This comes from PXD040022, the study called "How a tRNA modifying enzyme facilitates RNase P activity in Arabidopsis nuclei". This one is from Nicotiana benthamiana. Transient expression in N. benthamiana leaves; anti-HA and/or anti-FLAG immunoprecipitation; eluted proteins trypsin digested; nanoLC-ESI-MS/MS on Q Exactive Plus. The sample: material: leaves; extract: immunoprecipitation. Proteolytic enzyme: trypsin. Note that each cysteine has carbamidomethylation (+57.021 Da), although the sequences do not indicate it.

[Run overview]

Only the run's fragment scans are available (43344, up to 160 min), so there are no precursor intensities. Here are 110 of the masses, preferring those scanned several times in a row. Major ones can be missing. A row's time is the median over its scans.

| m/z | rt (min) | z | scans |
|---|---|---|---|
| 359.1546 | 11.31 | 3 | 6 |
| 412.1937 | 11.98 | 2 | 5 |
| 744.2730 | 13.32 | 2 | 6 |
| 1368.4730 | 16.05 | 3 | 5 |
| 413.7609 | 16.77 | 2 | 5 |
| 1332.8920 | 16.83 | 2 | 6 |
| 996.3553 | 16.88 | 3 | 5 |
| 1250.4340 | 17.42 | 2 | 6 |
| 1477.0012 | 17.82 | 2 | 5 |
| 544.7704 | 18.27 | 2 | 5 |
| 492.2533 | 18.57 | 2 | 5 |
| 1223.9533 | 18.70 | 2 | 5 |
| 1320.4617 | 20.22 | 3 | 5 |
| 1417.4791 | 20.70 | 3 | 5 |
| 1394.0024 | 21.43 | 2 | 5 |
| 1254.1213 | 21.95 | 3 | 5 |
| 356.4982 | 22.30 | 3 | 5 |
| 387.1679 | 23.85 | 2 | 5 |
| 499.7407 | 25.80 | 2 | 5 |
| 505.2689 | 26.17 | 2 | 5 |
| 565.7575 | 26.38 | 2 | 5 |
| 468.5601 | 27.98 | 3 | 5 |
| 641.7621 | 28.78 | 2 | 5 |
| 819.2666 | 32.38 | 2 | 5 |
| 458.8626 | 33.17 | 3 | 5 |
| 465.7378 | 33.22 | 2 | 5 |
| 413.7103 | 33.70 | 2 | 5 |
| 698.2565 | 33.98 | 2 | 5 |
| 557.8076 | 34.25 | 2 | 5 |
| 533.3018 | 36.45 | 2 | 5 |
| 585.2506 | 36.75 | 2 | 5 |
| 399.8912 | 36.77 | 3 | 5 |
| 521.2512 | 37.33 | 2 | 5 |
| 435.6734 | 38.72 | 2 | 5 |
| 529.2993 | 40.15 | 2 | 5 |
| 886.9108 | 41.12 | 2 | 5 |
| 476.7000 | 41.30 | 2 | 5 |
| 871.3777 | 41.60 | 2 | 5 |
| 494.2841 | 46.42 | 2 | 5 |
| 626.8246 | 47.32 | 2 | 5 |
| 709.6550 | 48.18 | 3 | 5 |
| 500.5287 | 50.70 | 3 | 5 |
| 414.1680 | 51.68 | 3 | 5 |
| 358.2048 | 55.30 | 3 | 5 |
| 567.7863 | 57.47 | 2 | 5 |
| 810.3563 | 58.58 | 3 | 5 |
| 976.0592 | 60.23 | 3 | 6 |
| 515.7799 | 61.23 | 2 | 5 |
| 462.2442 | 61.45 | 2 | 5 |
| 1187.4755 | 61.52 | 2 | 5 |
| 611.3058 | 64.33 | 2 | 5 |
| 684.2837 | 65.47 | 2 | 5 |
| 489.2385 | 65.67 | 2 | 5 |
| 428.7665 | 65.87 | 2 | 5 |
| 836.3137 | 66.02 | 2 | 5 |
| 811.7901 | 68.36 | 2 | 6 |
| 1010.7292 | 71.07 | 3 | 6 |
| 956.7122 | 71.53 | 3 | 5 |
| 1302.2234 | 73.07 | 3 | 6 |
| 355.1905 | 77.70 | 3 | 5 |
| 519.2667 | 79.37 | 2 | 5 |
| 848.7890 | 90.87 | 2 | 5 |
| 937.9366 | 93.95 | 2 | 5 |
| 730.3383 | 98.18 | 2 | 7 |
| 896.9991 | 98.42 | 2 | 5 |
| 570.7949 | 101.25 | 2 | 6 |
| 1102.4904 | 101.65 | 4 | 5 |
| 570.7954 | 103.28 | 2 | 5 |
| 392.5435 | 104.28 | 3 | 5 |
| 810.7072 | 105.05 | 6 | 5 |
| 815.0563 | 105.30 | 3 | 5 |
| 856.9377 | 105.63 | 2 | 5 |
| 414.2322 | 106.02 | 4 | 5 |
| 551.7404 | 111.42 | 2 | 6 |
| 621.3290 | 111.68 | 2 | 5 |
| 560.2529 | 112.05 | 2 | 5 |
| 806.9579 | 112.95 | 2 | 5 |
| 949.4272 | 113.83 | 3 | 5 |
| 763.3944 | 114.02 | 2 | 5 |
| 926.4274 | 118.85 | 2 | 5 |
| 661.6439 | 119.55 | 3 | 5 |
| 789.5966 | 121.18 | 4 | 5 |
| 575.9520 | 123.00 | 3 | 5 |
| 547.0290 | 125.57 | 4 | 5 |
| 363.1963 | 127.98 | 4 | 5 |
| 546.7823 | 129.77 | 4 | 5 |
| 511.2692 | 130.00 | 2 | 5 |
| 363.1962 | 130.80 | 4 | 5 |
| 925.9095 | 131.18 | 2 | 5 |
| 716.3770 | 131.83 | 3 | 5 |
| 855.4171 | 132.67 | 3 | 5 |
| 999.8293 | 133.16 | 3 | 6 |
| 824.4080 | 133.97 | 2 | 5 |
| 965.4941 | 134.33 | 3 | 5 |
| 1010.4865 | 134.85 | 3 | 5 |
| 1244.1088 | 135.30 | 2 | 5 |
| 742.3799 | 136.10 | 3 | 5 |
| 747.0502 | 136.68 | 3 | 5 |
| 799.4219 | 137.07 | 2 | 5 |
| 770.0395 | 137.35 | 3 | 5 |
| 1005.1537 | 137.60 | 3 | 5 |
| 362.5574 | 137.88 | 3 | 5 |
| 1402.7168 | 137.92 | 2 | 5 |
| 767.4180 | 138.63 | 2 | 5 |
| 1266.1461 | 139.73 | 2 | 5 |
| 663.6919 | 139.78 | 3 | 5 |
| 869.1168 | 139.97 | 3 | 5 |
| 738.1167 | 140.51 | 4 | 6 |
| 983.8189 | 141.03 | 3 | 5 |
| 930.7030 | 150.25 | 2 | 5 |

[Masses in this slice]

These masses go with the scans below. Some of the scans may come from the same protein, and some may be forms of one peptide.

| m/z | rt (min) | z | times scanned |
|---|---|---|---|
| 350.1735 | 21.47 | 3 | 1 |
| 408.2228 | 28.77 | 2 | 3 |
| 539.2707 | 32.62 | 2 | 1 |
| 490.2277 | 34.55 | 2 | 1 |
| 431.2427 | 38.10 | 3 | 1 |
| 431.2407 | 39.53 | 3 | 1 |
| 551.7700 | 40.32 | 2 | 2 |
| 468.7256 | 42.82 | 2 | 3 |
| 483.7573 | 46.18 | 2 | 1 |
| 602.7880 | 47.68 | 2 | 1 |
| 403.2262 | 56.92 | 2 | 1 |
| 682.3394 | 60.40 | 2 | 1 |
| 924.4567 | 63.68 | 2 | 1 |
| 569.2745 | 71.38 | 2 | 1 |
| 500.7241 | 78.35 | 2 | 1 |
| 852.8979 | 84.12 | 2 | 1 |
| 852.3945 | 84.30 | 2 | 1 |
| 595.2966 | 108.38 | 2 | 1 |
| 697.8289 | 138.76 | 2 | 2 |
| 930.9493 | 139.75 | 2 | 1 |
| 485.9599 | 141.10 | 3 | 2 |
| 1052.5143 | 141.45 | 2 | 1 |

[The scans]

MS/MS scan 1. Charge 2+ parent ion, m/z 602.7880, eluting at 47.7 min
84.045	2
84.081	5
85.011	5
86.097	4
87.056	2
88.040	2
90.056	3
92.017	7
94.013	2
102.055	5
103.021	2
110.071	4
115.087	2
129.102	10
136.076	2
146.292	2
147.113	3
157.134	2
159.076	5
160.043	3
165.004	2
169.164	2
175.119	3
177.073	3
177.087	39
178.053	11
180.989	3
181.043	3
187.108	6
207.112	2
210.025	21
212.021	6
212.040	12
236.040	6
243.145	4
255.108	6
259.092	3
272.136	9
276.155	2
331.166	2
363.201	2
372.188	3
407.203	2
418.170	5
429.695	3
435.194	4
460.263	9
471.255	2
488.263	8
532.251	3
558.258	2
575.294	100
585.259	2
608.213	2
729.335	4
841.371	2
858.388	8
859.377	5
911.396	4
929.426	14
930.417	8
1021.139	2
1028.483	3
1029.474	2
Rank 1: NKEVEEEAVSA (0.99)
Source protein: 50S ribosomal protein L13, chloroplastic (LOC104219745, A0A1U7VQT2, Nicotiana sylvestris)
Explained peaks: 84.045 = E-H2O immonium, 84.081 = K-NH3 immonium, 87.056 = a1, 90.056 = y1, 102.055 = E immonium, 159.076 = y2-H2O, 177.087 = y2, 243.145 = b2, 276.155 = y3, 372.188 = b3, 429.695 = b7^2, 471.255 = b4, 558.258 = b10^2, 729.335 = b6, 841.371 = b7-NH3, 858.388 = b7, 911.396 = b8-H2O, 929.426 = b8, 1028.483 = b9

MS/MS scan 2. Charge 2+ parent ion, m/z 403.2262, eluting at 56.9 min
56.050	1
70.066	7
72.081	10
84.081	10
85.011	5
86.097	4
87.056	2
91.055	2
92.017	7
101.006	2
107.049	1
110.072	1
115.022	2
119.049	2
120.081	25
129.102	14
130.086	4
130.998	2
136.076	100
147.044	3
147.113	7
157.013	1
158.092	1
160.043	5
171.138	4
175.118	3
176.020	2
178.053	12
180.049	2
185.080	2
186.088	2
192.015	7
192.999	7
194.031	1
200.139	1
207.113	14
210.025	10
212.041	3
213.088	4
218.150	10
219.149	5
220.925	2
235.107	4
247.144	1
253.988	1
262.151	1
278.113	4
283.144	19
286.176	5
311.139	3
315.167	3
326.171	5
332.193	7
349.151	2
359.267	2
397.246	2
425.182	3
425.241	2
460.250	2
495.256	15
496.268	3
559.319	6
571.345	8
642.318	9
Rank 1: YAPDLVK (0.55)
Explained peaks: 70.066 = P immonium, 72.081 = V immonium, 84.081 = K-NH3 immonium, 86.097 = L/I immonium, 129.102 = y1-H2O, 130.086 = y1-NH3, 136.076 = Y immonium, 147.113 = y1, 207.113 = a2, 235.107 = b2, 286.176 = y5^2, 326.171 = PDL internal, 359.267 = y3, 425.241 = PDLV internal, 571.345 = y5

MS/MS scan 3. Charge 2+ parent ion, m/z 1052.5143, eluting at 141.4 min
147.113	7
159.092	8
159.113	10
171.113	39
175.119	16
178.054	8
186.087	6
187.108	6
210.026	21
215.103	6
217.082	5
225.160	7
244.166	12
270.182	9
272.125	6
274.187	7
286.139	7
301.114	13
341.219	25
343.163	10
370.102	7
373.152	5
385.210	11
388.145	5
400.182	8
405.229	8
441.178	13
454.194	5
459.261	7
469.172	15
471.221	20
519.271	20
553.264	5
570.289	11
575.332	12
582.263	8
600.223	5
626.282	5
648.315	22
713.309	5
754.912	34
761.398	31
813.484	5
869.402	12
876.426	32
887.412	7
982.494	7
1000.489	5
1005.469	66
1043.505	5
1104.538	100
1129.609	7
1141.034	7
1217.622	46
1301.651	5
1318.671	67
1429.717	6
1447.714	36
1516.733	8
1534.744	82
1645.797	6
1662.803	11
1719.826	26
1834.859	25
Rank 1: VAVDGQSETIVEDIENMVR (0.99)
Source protein: Dynamin-related protein 1E-like (LOC104245072, A0A1U7YAG0, Nicotiana sylvestris)
Explained peaks: 171.113 = b2, 175.119 = y1, 186.087 = GQ internal, 187.108 = VD-CO internal, 215.103 = VD internal, 217.082 = SE internal, 270.182 = b3, 272.125 = VDG internal, 274.187 = y2, 286.139 = AVD internal, 301.114 = DGQ internal, 343.163 = AVDG internal, 385.210 = b4, 388.145 = DGQS internal, 400.182 = VDGQ internal, 405.229 = y3, 519.271 = y4, 553.264 = b6-NH3, 570.289 = b6, 648.315 = y5, 761.398 = y6, 869.402 = b9-H2O, 876.426 = y7, 887.412 = b9, 982.494 = b10-H2O, 1000.489 = b10, 1005.469 = y8, 1043.505 = prec-H2O^2, 1104.538 = y9, 1217.622 = y10, 1301.651 = y11-NH3, 1318.671 = y11, 1447.714 = y12, 1516.733 = y13-H2O, 1534.744 = y13, 1662.803 = y14, 1719.826 = y15, 1834.859 = y16

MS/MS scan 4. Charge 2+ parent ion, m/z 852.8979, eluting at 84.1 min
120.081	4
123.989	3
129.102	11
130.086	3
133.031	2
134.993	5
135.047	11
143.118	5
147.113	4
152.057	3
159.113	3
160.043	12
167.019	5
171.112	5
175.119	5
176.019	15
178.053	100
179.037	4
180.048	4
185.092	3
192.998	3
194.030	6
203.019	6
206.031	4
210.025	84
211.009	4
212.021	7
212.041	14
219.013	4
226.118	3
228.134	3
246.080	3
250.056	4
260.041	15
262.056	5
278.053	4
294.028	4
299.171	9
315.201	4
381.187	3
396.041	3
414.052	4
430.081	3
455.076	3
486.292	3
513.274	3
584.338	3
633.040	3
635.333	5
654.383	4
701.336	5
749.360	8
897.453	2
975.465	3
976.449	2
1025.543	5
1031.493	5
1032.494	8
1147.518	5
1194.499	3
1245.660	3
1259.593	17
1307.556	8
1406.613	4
Rank 1: GIQVCDGPQPSDQFR picked at isotope +1 (0.30)
Source protein: Pentatricopeptide repeat-containing protein MRL1, chloroplastic isoform X1 (LOC104245448, A0A1U7Y5F5, Nicotiana sylvestris), if the peptide is right
Explained peaks: 120.081 = F immonium, 143.118 = a2, 171.112 = b2, 175.119 = y1, 299.171 = b3, 749.360 = y6, 1031.493 = y9, 1032.494 = y9 M+1

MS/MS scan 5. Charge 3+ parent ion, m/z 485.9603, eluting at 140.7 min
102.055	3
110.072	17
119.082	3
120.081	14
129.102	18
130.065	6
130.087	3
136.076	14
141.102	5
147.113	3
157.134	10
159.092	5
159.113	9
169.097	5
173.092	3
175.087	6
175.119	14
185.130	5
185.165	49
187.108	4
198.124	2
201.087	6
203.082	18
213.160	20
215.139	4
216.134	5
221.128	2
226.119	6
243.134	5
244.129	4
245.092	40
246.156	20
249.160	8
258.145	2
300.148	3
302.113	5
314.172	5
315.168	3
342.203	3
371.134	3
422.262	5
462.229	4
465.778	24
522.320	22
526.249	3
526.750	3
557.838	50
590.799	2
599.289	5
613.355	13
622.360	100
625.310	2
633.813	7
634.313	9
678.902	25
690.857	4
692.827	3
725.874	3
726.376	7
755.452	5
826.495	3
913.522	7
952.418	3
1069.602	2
Rank 1: VLEALSASGLRALR (0.99)
Explained peaks: 102.055 = E immonium, 157.134 = AL-CO internal, 173.092 = EA-CO internal, 175.119 = y1, 185.130 = AL internal, 185.165 = a2, 201.087 = EA internal, 213.160 = b2, 215.139 = LE-CO internal, 243.134 = LE internal, 258.145 = SGL internal, 314.172 = LEA internal, 342.203 = b3, 422.262 = y8^2, 465.778 = y9^2, 522.320 = y10^2, 557.838 = y11^2, 613.355 = b6, 622.360 = y12^2, 678.902 = y13^2, 755.452 = y7-NH3, 826.495 = y8-NH3, 913.522 = y9-NH3

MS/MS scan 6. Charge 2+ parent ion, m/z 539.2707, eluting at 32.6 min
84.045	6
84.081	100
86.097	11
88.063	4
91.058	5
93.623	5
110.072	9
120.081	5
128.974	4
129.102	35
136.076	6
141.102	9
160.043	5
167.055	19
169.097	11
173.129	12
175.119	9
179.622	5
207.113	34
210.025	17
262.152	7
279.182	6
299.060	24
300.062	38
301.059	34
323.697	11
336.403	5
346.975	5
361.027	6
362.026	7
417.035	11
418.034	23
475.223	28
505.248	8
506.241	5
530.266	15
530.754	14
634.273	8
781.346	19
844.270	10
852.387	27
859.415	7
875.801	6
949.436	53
Rank 1: KPAFEENSR (0.99)
Source protein: Eukaryotic translation initiation factor 3 subunit C-like (LOC107777604, A0AC58SYX3, Nicotiana tabacum)
Explained peaks: 84.045 = E-H2O immonium, 84.081 = K-NH3 immonium, 120.081 = F immonium, 175.119 = y1, 262.152 = y2, 279.182 = b3-H2O, 475.223 = y8^2, 530.266 = prec-H2O^2, 530.754 = prec-NH3^2, 781.346 = y6, 852.387 = y7, 949.436 = y8

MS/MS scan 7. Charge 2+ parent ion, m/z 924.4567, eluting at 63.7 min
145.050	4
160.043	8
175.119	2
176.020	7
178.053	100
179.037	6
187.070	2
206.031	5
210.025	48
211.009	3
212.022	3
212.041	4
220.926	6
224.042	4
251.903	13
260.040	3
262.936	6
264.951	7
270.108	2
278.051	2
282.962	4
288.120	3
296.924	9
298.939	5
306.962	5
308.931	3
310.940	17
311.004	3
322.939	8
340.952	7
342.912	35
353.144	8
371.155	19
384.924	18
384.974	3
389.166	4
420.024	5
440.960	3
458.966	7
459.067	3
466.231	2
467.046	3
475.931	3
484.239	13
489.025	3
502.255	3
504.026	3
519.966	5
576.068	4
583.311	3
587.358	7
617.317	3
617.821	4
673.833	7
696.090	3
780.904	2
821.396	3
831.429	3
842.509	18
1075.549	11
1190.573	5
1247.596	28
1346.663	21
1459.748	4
Rank 1: DATTIVGDGSTQDAVNKR (0.99)
Source protein: Chaperonin 60 subunit beta 2, chloroplastic (LOC104237729, A0A1U7XDU4, Nicotiana sylvestris)
Explained peaks: 175.119 = y1, 187.070 = b2, 270.108 = b3-H2O, 288.120 = b3, 371.155 = b4-H2O, 389.166 = b4, 484.239 = b5-H2O, 502.255 = b5, 583.311 = b6-H2O, 587.358 = y5, 673.833 = y13^2, 780.904 = y15^2, 831.429 = y16^2, 1075.549 = y10, 1190.573 = y11, 1247.596 = y12, 1346.663 = y13, 1459.748 = y14

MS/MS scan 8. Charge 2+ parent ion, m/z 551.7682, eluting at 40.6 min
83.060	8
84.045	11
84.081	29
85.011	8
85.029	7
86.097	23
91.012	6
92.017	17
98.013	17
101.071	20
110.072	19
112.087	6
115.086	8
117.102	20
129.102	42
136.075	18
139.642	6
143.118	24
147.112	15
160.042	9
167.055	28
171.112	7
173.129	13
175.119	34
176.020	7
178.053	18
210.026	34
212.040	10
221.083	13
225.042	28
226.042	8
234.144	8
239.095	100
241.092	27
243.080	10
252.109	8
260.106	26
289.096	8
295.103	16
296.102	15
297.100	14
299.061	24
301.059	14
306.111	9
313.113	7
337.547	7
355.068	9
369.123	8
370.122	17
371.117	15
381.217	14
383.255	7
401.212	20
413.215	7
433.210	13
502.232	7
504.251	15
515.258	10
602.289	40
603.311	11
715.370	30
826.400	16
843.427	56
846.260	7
Rank 1: VCQISNPER (0.99)
Source protein: Myosin-17-like (LOC104247139, A0A1U7YHH6, Nicotiana sylvestris)
Explained peaks: 84.045 = E-H2O immonium, 86.097 = L/I immonium, 101.071 = Q immonium, 112.087 = R-NH3 immonium, 175.119 = y1, 260.106 = b2, 401.212 = y3, 413.215 = y7-H2O^2, 502.232 = y8^2, 515.258 = y4, 602.289 = y5, 715.370 = y6, 826.400 = y7-NH3, 843.427 = y7

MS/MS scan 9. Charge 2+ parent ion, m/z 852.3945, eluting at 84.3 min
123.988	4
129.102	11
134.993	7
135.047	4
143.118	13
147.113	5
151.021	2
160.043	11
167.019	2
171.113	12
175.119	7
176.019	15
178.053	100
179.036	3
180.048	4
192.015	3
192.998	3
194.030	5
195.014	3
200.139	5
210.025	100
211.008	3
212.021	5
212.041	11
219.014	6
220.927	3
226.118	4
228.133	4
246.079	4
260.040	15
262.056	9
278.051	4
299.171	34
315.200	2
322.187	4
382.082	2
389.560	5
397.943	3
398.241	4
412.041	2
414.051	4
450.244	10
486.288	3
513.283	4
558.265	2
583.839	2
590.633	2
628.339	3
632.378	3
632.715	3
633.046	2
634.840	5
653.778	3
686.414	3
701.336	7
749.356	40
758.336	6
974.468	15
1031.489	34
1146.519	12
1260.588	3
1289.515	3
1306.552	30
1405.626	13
Rank 1: GIQVCDGPQPSDQFR (0.99)
Source protein: Pentatricopeptide repeat-containing protein MRL1, chloroplastic isoform X1 (LOC104245448, A0A1U7Y5F5, Nicotiana sylvestris)
Explained peaks: 143.118 = a2, 171.113 = b2, 175.119 = y1, 299.171 = b3, 322.187 = y2, 398.241 = b4, 450.244 = y3, 558.265 = b5, 653.778 = y11^2, 749.356 = y6, 758.336 = y13-H2O^2, 974.468 = y8, 1031.489 = y9, 1146.519 = y10, 1289.515 = y11-NH3, 1306.552 = y11, 1405.626 = y12

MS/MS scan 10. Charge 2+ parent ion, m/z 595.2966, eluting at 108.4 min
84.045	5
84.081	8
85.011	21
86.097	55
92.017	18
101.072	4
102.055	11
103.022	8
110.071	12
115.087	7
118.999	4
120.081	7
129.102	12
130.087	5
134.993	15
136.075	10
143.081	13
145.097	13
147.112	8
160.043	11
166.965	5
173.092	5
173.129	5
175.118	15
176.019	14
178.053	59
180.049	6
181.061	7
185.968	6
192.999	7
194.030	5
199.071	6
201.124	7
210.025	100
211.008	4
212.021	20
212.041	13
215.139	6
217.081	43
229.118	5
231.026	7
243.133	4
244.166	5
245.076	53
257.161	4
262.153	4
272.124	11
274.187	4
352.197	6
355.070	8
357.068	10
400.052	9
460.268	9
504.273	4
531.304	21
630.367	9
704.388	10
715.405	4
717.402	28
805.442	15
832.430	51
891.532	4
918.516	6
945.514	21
Rank 1: DEIDSVAWVR (0.99)
Source protein: Dynamin-related protein 1E-like (LOC104245072, A0A1U7YAG0, Nicotiana sylvestris)
Explained peaks: 84.045 = E-H2O immonium, 86.097 = L/I immonium, 102.055 = E immonium, 175.118 = y1, 217.081 = a2, 245.076 = b2, 257.161 = y2-NH3, 274.187 = y2, 460.268 = y3, 531.304 = y4, 630.367 = y5, 717.402 = y6, 832.430 = y7, 945.514 = y8

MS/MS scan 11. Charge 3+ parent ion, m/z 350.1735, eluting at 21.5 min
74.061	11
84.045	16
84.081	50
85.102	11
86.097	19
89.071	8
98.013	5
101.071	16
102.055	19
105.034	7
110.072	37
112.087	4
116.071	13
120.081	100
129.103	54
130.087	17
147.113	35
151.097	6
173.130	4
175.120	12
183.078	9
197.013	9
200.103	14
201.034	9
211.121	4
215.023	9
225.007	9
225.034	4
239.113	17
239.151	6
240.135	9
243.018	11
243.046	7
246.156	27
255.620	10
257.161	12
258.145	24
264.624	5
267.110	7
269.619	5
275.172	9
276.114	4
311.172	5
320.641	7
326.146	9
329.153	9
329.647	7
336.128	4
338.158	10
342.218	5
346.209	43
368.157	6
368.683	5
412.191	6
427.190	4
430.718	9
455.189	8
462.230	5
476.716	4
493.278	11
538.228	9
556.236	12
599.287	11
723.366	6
Rank 1: STHETFAQK (0.99)
Source protein: Myosin-17-like (LOC104247139, A0A1U7YHH6, Nicotiana sylvestris)
Explained peaks: 74.061 = y1^2, 84.045 = E-H2O immonium, 84.081 = K-NH3 immonium, 101.071 = Q immonium, 102.055 = E immonium, 110.072 = H immonium, 120.081 = F immonium, 129.103 = y1-H2O, 130.087 = y1-NH3, 147.113 = y1, 200.103 = AQ internal, 211.121 = TH-CO internal, 239.113 = TH internal, 257.161 = y2-H2O, 258.145 = y2-NH3, 267.110 = HE internal, 269.619 = b5-H2O^2, 275.172 = y2, 326.146 = b3, 346.209 = y3, 368.157 = THE internal, 430.718 = y7^2, 455.189 = b4, 493.278 = y4, 538.228 = b5-H2O, 556.236 = b5, 723.366 = y6

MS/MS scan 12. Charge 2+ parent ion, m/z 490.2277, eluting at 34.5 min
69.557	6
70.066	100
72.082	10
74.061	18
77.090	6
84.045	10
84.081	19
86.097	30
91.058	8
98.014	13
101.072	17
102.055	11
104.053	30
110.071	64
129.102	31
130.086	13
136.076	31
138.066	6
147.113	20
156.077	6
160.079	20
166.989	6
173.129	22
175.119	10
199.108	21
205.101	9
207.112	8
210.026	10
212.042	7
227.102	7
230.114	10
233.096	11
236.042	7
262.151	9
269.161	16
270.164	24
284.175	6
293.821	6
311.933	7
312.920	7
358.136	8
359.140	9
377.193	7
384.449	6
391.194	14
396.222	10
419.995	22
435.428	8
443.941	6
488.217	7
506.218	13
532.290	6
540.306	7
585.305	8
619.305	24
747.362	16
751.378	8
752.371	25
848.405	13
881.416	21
Rank 1: MTQIDESR (0.99)
Source protein: Histone-lysine N-methyltransferase, H3 lysine-9 specific SUVH1 (SUVH1, Q93YF5, Nicotiana tabacum)
Explained peaks: 74.061 = T immonium, 84.045 = E-H2O immonium, 86.097 = L/I immonium, 101.072 = Q immonium, 102.055 = E immonium, 104.053 = M immonium, 175.119 = y1, 205.101 = a2, 233.096 = b2, 262.151 = y2, 391.194 = y3, 506.218 = y4, 619.305 = y5, 747.362 = y6, 848.405 = y7

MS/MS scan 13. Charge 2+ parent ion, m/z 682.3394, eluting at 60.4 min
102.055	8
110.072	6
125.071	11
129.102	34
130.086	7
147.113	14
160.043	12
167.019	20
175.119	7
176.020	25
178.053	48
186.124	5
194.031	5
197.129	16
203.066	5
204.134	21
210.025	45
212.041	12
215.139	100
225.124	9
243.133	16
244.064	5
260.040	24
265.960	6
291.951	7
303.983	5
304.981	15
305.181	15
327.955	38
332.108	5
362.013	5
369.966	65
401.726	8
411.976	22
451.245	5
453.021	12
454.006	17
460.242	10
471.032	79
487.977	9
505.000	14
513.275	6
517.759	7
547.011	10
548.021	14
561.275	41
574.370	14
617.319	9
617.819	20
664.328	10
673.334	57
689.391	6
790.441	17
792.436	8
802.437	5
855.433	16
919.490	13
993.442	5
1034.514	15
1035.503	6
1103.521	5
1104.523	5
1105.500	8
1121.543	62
Rank 1: EISDETDRITGK (0.99)
Source protein: Dynamin-related protein 1E-like (LOC104245072, A0A1U7YAG0, Nicotiana sylvestris)
Explained peaks: 102.055 = a1, 129.102 = y1-H2O, 130.086 = y1-NH3, 147.113 = y1, 186.124 = y2-H2O, 203.066 = SD internal, 204.134 = y2, 215.139 = a2, 225.124 = b2-H2O, 243.133 = b2, 305.181 = y3, 332.108 = SDE internal, 451.245 = y8-H2O^2, 460.242 = y8^2, 517.759 = y9^2, 561.275 = y10^2, 574.370 = y5, 617.819 = y11^2, 673.334 = prec-H2O^2, 689.391 = y6, 790.441 = y7, 919.490 = y8, 1034.514 = y9, 1103.521 = y10-H2O, 1104.523 = y10-NH3, 1121.543 = y10

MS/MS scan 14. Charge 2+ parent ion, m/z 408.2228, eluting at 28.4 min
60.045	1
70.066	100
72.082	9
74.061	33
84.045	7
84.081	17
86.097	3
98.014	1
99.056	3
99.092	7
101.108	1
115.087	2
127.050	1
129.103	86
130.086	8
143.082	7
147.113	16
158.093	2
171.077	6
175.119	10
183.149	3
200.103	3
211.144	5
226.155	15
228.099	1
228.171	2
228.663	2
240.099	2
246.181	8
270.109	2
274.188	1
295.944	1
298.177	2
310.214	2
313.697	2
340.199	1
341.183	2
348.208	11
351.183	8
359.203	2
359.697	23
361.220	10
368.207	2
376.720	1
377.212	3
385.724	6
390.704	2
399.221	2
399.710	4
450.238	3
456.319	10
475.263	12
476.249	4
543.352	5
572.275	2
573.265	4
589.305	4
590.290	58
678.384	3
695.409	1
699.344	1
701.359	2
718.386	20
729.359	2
Rank 1: no peptide assigned

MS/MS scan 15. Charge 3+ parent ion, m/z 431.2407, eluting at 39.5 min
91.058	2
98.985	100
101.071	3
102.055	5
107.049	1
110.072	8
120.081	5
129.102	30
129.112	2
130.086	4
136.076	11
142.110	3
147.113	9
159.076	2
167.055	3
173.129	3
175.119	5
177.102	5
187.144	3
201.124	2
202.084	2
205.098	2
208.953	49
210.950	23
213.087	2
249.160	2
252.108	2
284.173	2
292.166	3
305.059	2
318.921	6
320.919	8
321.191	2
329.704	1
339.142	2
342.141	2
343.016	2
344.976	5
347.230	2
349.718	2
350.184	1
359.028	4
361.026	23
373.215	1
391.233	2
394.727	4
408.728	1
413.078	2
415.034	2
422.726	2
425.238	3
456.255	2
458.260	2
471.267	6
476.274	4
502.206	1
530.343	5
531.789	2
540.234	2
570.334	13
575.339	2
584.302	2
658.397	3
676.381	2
Rank 1: TKKEETVETVK (0.90)
Source protein: Large ribosomal subunit protein uL10c (LOC104220685, A0A1U7VU67, Nicotiana sylvestris)
Explained peaks: 102.055 = E immonium, 129.102 = y1-H2O, 130.086 = y1-NH3, 147.113 = y1, 347.230 = y3, 350.184 = b6-H2O^2, 408.728 = b7^2, 425.238 = prec-H2O^3, 458.260 = y4-H2O, 476.274 = y4, 531.789 = y9^2, 575.339 = y5

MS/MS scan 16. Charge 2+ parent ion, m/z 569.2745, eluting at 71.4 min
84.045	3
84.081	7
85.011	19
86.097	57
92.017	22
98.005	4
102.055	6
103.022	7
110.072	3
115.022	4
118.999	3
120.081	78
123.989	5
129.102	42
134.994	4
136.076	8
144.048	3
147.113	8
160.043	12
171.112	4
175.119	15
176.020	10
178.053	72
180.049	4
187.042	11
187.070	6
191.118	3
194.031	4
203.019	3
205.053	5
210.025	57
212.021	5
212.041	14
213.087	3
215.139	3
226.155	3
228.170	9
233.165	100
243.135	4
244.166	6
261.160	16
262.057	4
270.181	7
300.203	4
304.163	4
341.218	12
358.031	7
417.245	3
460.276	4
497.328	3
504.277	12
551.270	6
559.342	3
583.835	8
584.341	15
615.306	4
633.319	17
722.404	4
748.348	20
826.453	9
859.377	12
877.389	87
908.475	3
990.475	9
Rank 1: FIEDESIER (0.50) or FIEDESLER (0.50)
Source protein: Probable ribosome-binding factor A, chloroplastic (LOC104226424, A0A1U7WDJ2, Nicotiana sylvestris)
Explained peaks (best match): 84.045 = E-H2O immonium, 86.097 = L/I immonium, 102.055 = E immonium, 120.081 = F immonium, 175.119 = y1, 215.139 = IE-CO internal, 233.165 = a2, 243.135 = IE internal, 261.160 = b2, 304.163 = y2, 417.245 = y3, 504.277 = y4, 615.306 = y5-H2O, 633.319 = y5, 748.348 = y6, 859.377 = y7-H2O, 877.389 = y7, 990.475 = y8
Likely interfering peptide: ETGEYVAELK/2 at m/z 569.78, with 147.113 = y1, 460.276 = y4, 559.342 = y5, 722.404 = y6, 908.475 = y8

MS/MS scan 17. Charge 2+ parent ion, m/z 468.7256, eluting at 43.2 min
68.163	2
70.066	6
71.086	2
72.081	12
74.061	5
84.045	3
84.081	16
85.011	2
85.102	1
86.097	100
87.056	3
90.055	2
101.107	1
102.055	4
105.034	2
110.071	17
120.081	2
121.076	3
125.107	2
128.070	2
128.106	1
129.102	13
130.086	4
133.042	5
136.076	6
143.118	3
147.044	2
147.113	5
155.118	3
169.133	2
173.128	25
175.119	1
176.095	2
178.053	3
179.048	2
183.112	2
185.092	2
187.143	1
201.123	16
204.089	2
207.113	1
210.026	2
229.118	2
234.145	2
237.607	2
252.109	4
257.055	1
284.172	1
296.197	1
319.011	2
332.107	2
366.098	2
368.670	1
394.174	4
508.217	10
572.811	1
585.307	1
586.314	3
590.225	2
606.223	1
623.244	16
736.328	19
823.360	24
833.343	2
Rank 1: LSLDNCSK (0.99)
Source protein: ribonuclease P (LOC107770656, A0A1S3Y076, Nicotiana tabacum)
Explained peaks: 84.081 = K-NH3 immonium, 86.097 = L/I immonium, 87.056 = N immonium, 101.107 = K immonium, 129.102 = y1-H2O, 130.086 = y1-NH3, 133.042 = C(cam) immonium, 147.113 = y1, 173.128 = a2, 183.112 = b2-H2O, 201.123 = b2, 229.118 = LD internal, 234.145 = y2, 296.197 = b3-H2O, 368.670 = y6^2, 394.174 = y3, 508.217 = y4, 606.223 = y5-NH3, 623.244 = y5, 736.328 = y6, 823.360 = y7

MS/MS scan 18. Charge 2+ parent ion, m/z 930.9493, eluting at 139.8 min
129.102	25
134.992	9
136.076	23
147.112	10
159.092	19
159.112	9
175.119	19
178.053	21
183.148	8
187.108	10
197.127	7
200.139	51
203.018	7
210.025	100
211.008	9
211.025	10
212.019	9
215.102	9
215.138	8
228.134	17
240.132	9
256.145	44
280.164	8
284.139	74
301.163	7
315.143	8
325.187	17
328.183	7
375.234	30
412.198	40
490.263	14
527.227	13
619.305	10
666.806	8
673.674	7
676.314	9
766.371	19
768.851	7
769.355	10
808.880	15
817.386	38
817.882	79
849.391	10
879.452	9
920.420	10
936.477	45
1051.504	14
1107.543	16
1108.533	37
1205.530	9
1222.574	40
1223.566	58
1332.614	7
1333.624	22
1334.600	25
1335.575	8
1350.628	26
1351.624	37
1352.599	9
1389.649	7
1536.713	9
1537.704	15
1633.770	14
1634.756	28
Rank 1: NLPWQNGN[Deamidated]GLFEDSLR (0.98)
Source protein: ALY protein (aly, Q1MSG9, Nicotiana benthamiana)
Explained peaks: 159.092 = W immonium, 175.119 = y1, 200.139 = a2, 228.134 = b2, 325.187 = b3, 375.234 = y3, 412.198 = PWQ internal, 490.263 = y4, 619.305 = y5, 666.806 = y12-H2O^2, 766.371 = y6, 768.851 = y13^2, 769.355 = y13^2 M+1, 808.880 = y14-NH3^2, 817.386 = y14^2, 879.452 = y7, 936.477 = y8, 1051.504 = y9, 1108.533 = y10, 1205.530 = y11-NH3, 1222.574 = y11, 1332.614 = y12-H2O, 1350.628 = y12, 1351.624 = y12 M+1, 1536.713 = y13, 1537.704 = y13 M+1, 1633.770 = y14

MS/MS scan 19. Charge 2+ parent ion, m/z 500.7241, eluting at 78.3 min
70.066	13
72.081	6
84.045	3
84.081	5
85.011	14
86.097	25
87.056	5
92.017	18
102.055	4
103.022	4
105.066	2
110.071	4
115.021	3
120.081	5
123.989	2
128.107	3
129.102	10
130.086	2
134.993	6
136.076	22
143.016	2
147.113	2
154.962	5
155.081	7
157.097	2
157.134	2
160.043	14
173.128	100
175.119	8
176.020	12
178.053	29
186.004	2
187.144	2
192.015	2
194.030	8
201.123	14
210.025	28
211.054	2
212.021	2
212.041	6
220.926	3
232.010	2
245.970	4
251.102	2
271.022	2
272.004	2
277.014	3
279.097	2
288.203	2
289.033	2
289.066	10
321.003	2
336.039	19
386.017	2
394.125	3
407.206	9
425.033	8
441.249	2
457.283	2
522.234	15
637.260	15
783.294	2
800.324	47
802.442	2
Rank 1: SIYDDMTR (0.99)
Source protein: Pentatricopeptide repeat-containing protein MRL1, chloroplastic isoform X1 (LOC104245448, A0A1U7Y5F5, Nicotiana sylvestris)
Explained peaks: 86.097 = L/I immonium, 136.076 = Y immonium, 173.128 = a2, 175.119 = y1, 201.123 = b2, 251.102 = YD-CO internal, 279.097 = YD internal, 394.125 = YDD internal, 407.206 = y3, 522.234 = y4, 637.260 = y5, 783.294 = y6-NH3, 800.324 = y6

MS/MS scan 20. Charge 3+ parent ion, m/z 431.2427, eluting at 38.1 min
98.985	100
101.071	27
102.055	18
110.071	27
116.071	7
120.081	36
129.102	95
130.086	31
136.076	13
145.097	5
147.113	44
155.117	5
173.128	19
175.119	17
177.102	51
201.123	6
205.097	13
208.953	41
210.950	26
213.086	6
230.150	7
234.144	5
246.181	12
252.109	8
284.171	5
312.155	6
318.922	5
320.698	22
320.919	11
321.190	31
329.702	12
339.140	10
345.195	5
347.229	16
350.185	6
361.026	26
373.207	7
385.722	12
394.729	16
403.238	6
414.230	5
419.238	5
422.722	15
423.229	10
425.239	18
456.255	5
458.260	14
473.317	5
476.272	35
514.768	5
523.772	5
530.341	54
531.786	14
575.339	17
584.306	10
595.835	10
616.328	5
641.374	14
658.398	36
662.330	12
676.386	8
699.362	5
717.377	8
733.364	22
Same precursor as scan 15. The peaks in common include scan 15's y1, y3, y4, y5 and y9^2.
Rank 1: TKKEETVETVK (0.99)
Source protein: Large ribosomal subunit protein uL10c (LOC104220685, A0A1U7VU67, Nicotiana sylvestris)
Explained peaks: 102.055 = E immonium, 129.102 = y1-H2O, 130.086 = y1-NH3, 147.113 = y1, 230.150 = b2, 246.181 = y2, 347.229 = y3, 350.185 = b6-H2O^2, 425.239 = prec-H2O^3, 458.260 = y4-H2O, 476.272 = y4, 514.768 = b9-H2O^2, 523.772 = b9^2, 531.786 = y9^2, 575.339 = y5, 595.835 = y10^2, 616.328 = b5, 676.386 = y6, 699.362 = b6-H2O, 717.377 = b6

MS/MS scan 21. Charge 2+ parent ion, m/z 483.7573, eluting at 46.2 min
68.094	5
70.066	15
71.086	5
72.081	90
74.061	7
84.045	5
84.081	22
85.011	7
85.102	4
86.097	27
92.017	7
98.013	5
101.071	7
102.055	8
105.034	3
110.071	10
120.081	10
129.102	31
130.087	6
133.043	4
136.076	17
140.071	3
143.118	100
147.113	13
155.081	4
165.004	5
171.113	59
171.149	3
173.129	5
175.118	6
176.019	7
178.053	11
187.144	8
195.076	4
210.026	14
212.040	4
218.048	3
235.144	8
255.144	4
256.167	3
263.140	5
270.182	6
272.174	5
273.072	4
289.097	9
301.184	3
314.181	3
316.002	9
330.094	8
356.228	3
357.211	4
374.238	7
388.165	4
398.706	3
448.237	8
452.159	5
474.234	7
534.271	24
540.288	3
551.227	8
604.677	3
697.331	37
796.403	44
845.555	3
Rank 1: AVVYCQVK (0.99)
Source protein: Dynamin-related protein 1E-like (LOC104245072, A0A1U7YAG0, Nicotiana sylvestris)
Explained peaks: 72.081 = V immonium, 84.045 = Q-NH3 immonium, 84.081 = K-NH3 immonium, 101.071 = Q immonium, 129.102 = y1-H2O, 130.087 = y1-NH3, 133.043 = C(cam) immonium, 136.076 = Y immonium, 143.118 = a2, 147.113 = y1, 171.113 = b2, 235.144 = VY-CO internal, 263.140 = VY internal, 270.182 = b3, 289.097 = CQ internal, 356.228 = y3-H2O, 357.211 = y3-NH3, 374.238 = y3, 388.165 = CQV internal, 398.706 = y6^2, 448.237 = y7^2, 452.159 = YCQ internal, 534.271 = y4, 551.227 = VYCQ internal, 697.331 = y5, 796.403 = y6

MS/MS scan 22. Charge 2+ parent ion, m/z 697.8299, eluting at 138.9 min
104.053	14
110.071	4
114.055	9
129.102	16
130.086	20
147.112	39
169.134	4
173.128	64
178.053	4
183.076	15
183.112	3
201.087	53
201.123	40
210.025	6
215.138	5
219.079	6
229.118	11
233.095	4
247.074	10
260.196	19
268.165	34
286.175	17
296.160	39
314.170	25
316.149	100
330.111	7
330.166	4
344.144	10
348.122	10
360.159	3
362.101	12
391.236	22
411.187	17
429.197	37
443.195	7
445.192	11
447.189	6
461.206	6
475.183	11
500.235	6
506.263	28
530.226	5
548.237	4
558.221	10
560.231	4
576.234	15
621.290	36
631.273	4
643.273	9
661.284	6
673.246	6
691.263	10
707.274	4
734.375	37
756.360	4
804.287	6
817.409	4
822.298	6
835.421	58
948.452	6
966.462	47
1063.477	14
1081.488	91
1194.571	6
Rank 1: [Acetyl]-ASLDMTLDDMIK (0.99)
Source protein: ALY protein (aly, Q1MSG9, Nicotiana benthamiana)
Explained peaks: 104.053 = M immonium, 114.055 = b1, 129.102 = y1-H2O, 130.086 = y1-NH3, 147.112 = y1, 173.128 = SL-CO internal, 183.076 = b2-H2O, 183.112 = SL-H2O internal, 201.087 = b2, 201.123 = SL internal, 215.138 = TL internal, 219.079 = DM-CO internal, 229.118 = LD internal, 233.095 = MT internal, 247.074 = DM internal, 260.196 = y2, 286.175 = a3, 296.160 = b3-H2O, 314.170 = b3, 316.149 = SLD internal, 330.111 = DMT-H2O internal, 330.166 = TLD internal, 344.144 = LDD internal, 348.122 = DMT internal, 360.159 = LDM internal, 362.101 = DDM internal, 391.236 = y3, 411.187 = b4-H2O, 429.197 = b4, 445.192 = TLDD internal, 447.189 = SLDM internal, 461.206 = LDMT internal, 475.183 = LDDM internal, 506.263 = y4, 621.290 = y5, 643.273 = b6-H2O, 661.284 = b6, 734.375 = y6, 756.360 = b7-H2O, 817.409 = y7-H2O, 835.421 = y7, 948.452 = y8-H2O, 966.462 = y8, 1063.477 = y9-H2O, 1081.488 = y9, 1194.571 = y10

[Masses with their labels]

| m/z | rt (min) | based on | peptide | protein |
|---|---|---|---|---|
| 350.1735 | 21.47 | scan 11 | STHETFAQK | Myosin-17-like (A0A1U7YHH6) |
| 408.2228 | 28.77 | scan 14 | unassigned | - |
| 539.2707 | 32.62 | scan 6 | KPAFEENSR | Eukaryotic translation initiation factor 3 subunit C-like (A0AC58SYX3) |
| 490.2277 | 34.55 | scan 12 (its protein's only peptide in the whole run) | MTQIDESR | SUVH1 (rests on one peptide) |
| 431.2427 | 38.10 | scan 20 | TKKEETVETVK | Large ribosomal subunit protein uL10c (A0A1U7VU67) |
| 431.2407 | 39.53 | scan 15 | TKKEETVETVK | Large ribosomal subunit protein uL10c (A0A1U7VU67) |
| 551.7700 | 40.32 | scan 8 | VCQISNPER | Myosin-17-like (A0A1U7YHH6) |
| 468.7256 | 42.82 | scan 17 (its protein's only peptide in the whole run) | LSLDNCSK | ribonuclease P (A0A1S3Y076) (rests on one peptide) |
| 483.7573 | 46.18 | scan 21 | AVVYCQVK | Dynamin-related protein 1E-like (A0A1U7YAG0) |
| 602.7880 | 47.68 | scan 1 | NKEVEEEAVSA | 50S ribosomal protein L13, chloroplastic (A0A1U7VQT2) |
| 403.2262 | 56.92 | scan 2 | YAPDLVK (uncertain) | - |
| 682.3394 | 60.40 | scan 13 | EISDETDRITGK | Dynamin-related protein 1E-like (A0A1U7YAG0) |
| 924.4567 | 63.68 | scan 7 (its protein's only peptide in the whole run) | DATTIVGDGSTQDAVNKR | Chaperonin 60 subunit beta 2, chloroplastic (A0A1U7XDU4) (rests on one peptide) |
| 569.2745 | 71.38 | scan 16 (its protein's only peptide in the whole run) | FIEDESIER (I or L uncertain) | Probable ribosome-binding factor A, chloroplastic (A0A1U7WDJ2) (rests on one peptide) |
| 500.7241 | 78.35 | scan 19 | SIYDDMTR | Pentatricopeptide repeat-containing protein MRL1, chloroplastic isoform X1 (A0A1U7Y5F5) |
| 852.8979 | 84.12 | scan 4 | GIQVCDGPQPSDQFR picked at isotope +1 (only a guess) | Pentatricopeptide repeat-containing protein MRL1, chloroplastic isoform X1 (A0A1U7Y5F5), if the peptide is right |
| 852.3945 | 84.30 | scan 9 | GIQVCDGPQPSDQFR | Pentatricopeptide repeat-containing protein MRL1, chloroplastic isoform X1 (A0A1U7Y5F5) |
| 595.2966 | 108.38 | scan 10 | DEIDSVAWVR | Dynamin-related protein 1E-like (A0A1U7YAG0) |
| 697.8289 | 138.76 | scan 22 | [Acetyl]-ASLDMTLDDMIK | aly |
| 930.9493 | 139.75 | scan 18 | NLPWQNGN[Deamidated]GLFEDSLR | aly |
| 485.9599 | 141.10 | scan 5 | VLEALSASGLRALR | - |
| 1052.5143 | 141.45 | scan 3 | VAVDGQSETIVEDIENMVR | Dynamin-related protein 1E-like (A0A1U7YAG0) |

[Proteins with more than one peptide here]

- Scans 3, 10, 13 and 21: 4 peptides of Dynamin-related protein 1E-like (LOC104245072, A0A1U7YAG0, Nicotiana sylvestris). These scans cover residues 107-118, 150-168, 547-554 and 605-614 of its 614 residues.
- Scans 8 and 11: 2 peptides of Myosin-17-like (LOC104247139, A0A1U7YHH6, Nicotiana sylvestris). These scans cover residues 243-251 and 515-523 of its 1529 residues.
- Scans 9 and 19: 2 peptides of Pentatricopeptide repeat-containing protein MRL1, chloroplastic isoform X1 (LOC104245448, A0A1U7Y5F5, Nicotiana sylvestris). These scans cover residues 396-410 and 670-677 of its 1095 residues. Scan 4 may belong here too.
- Scans 18 and 22: 2 peptides of ALY protein (aly, Q1MSG9, Nicotiana benthamiana). These scans cover residues 2-13 and 70-85 of its 275 residues.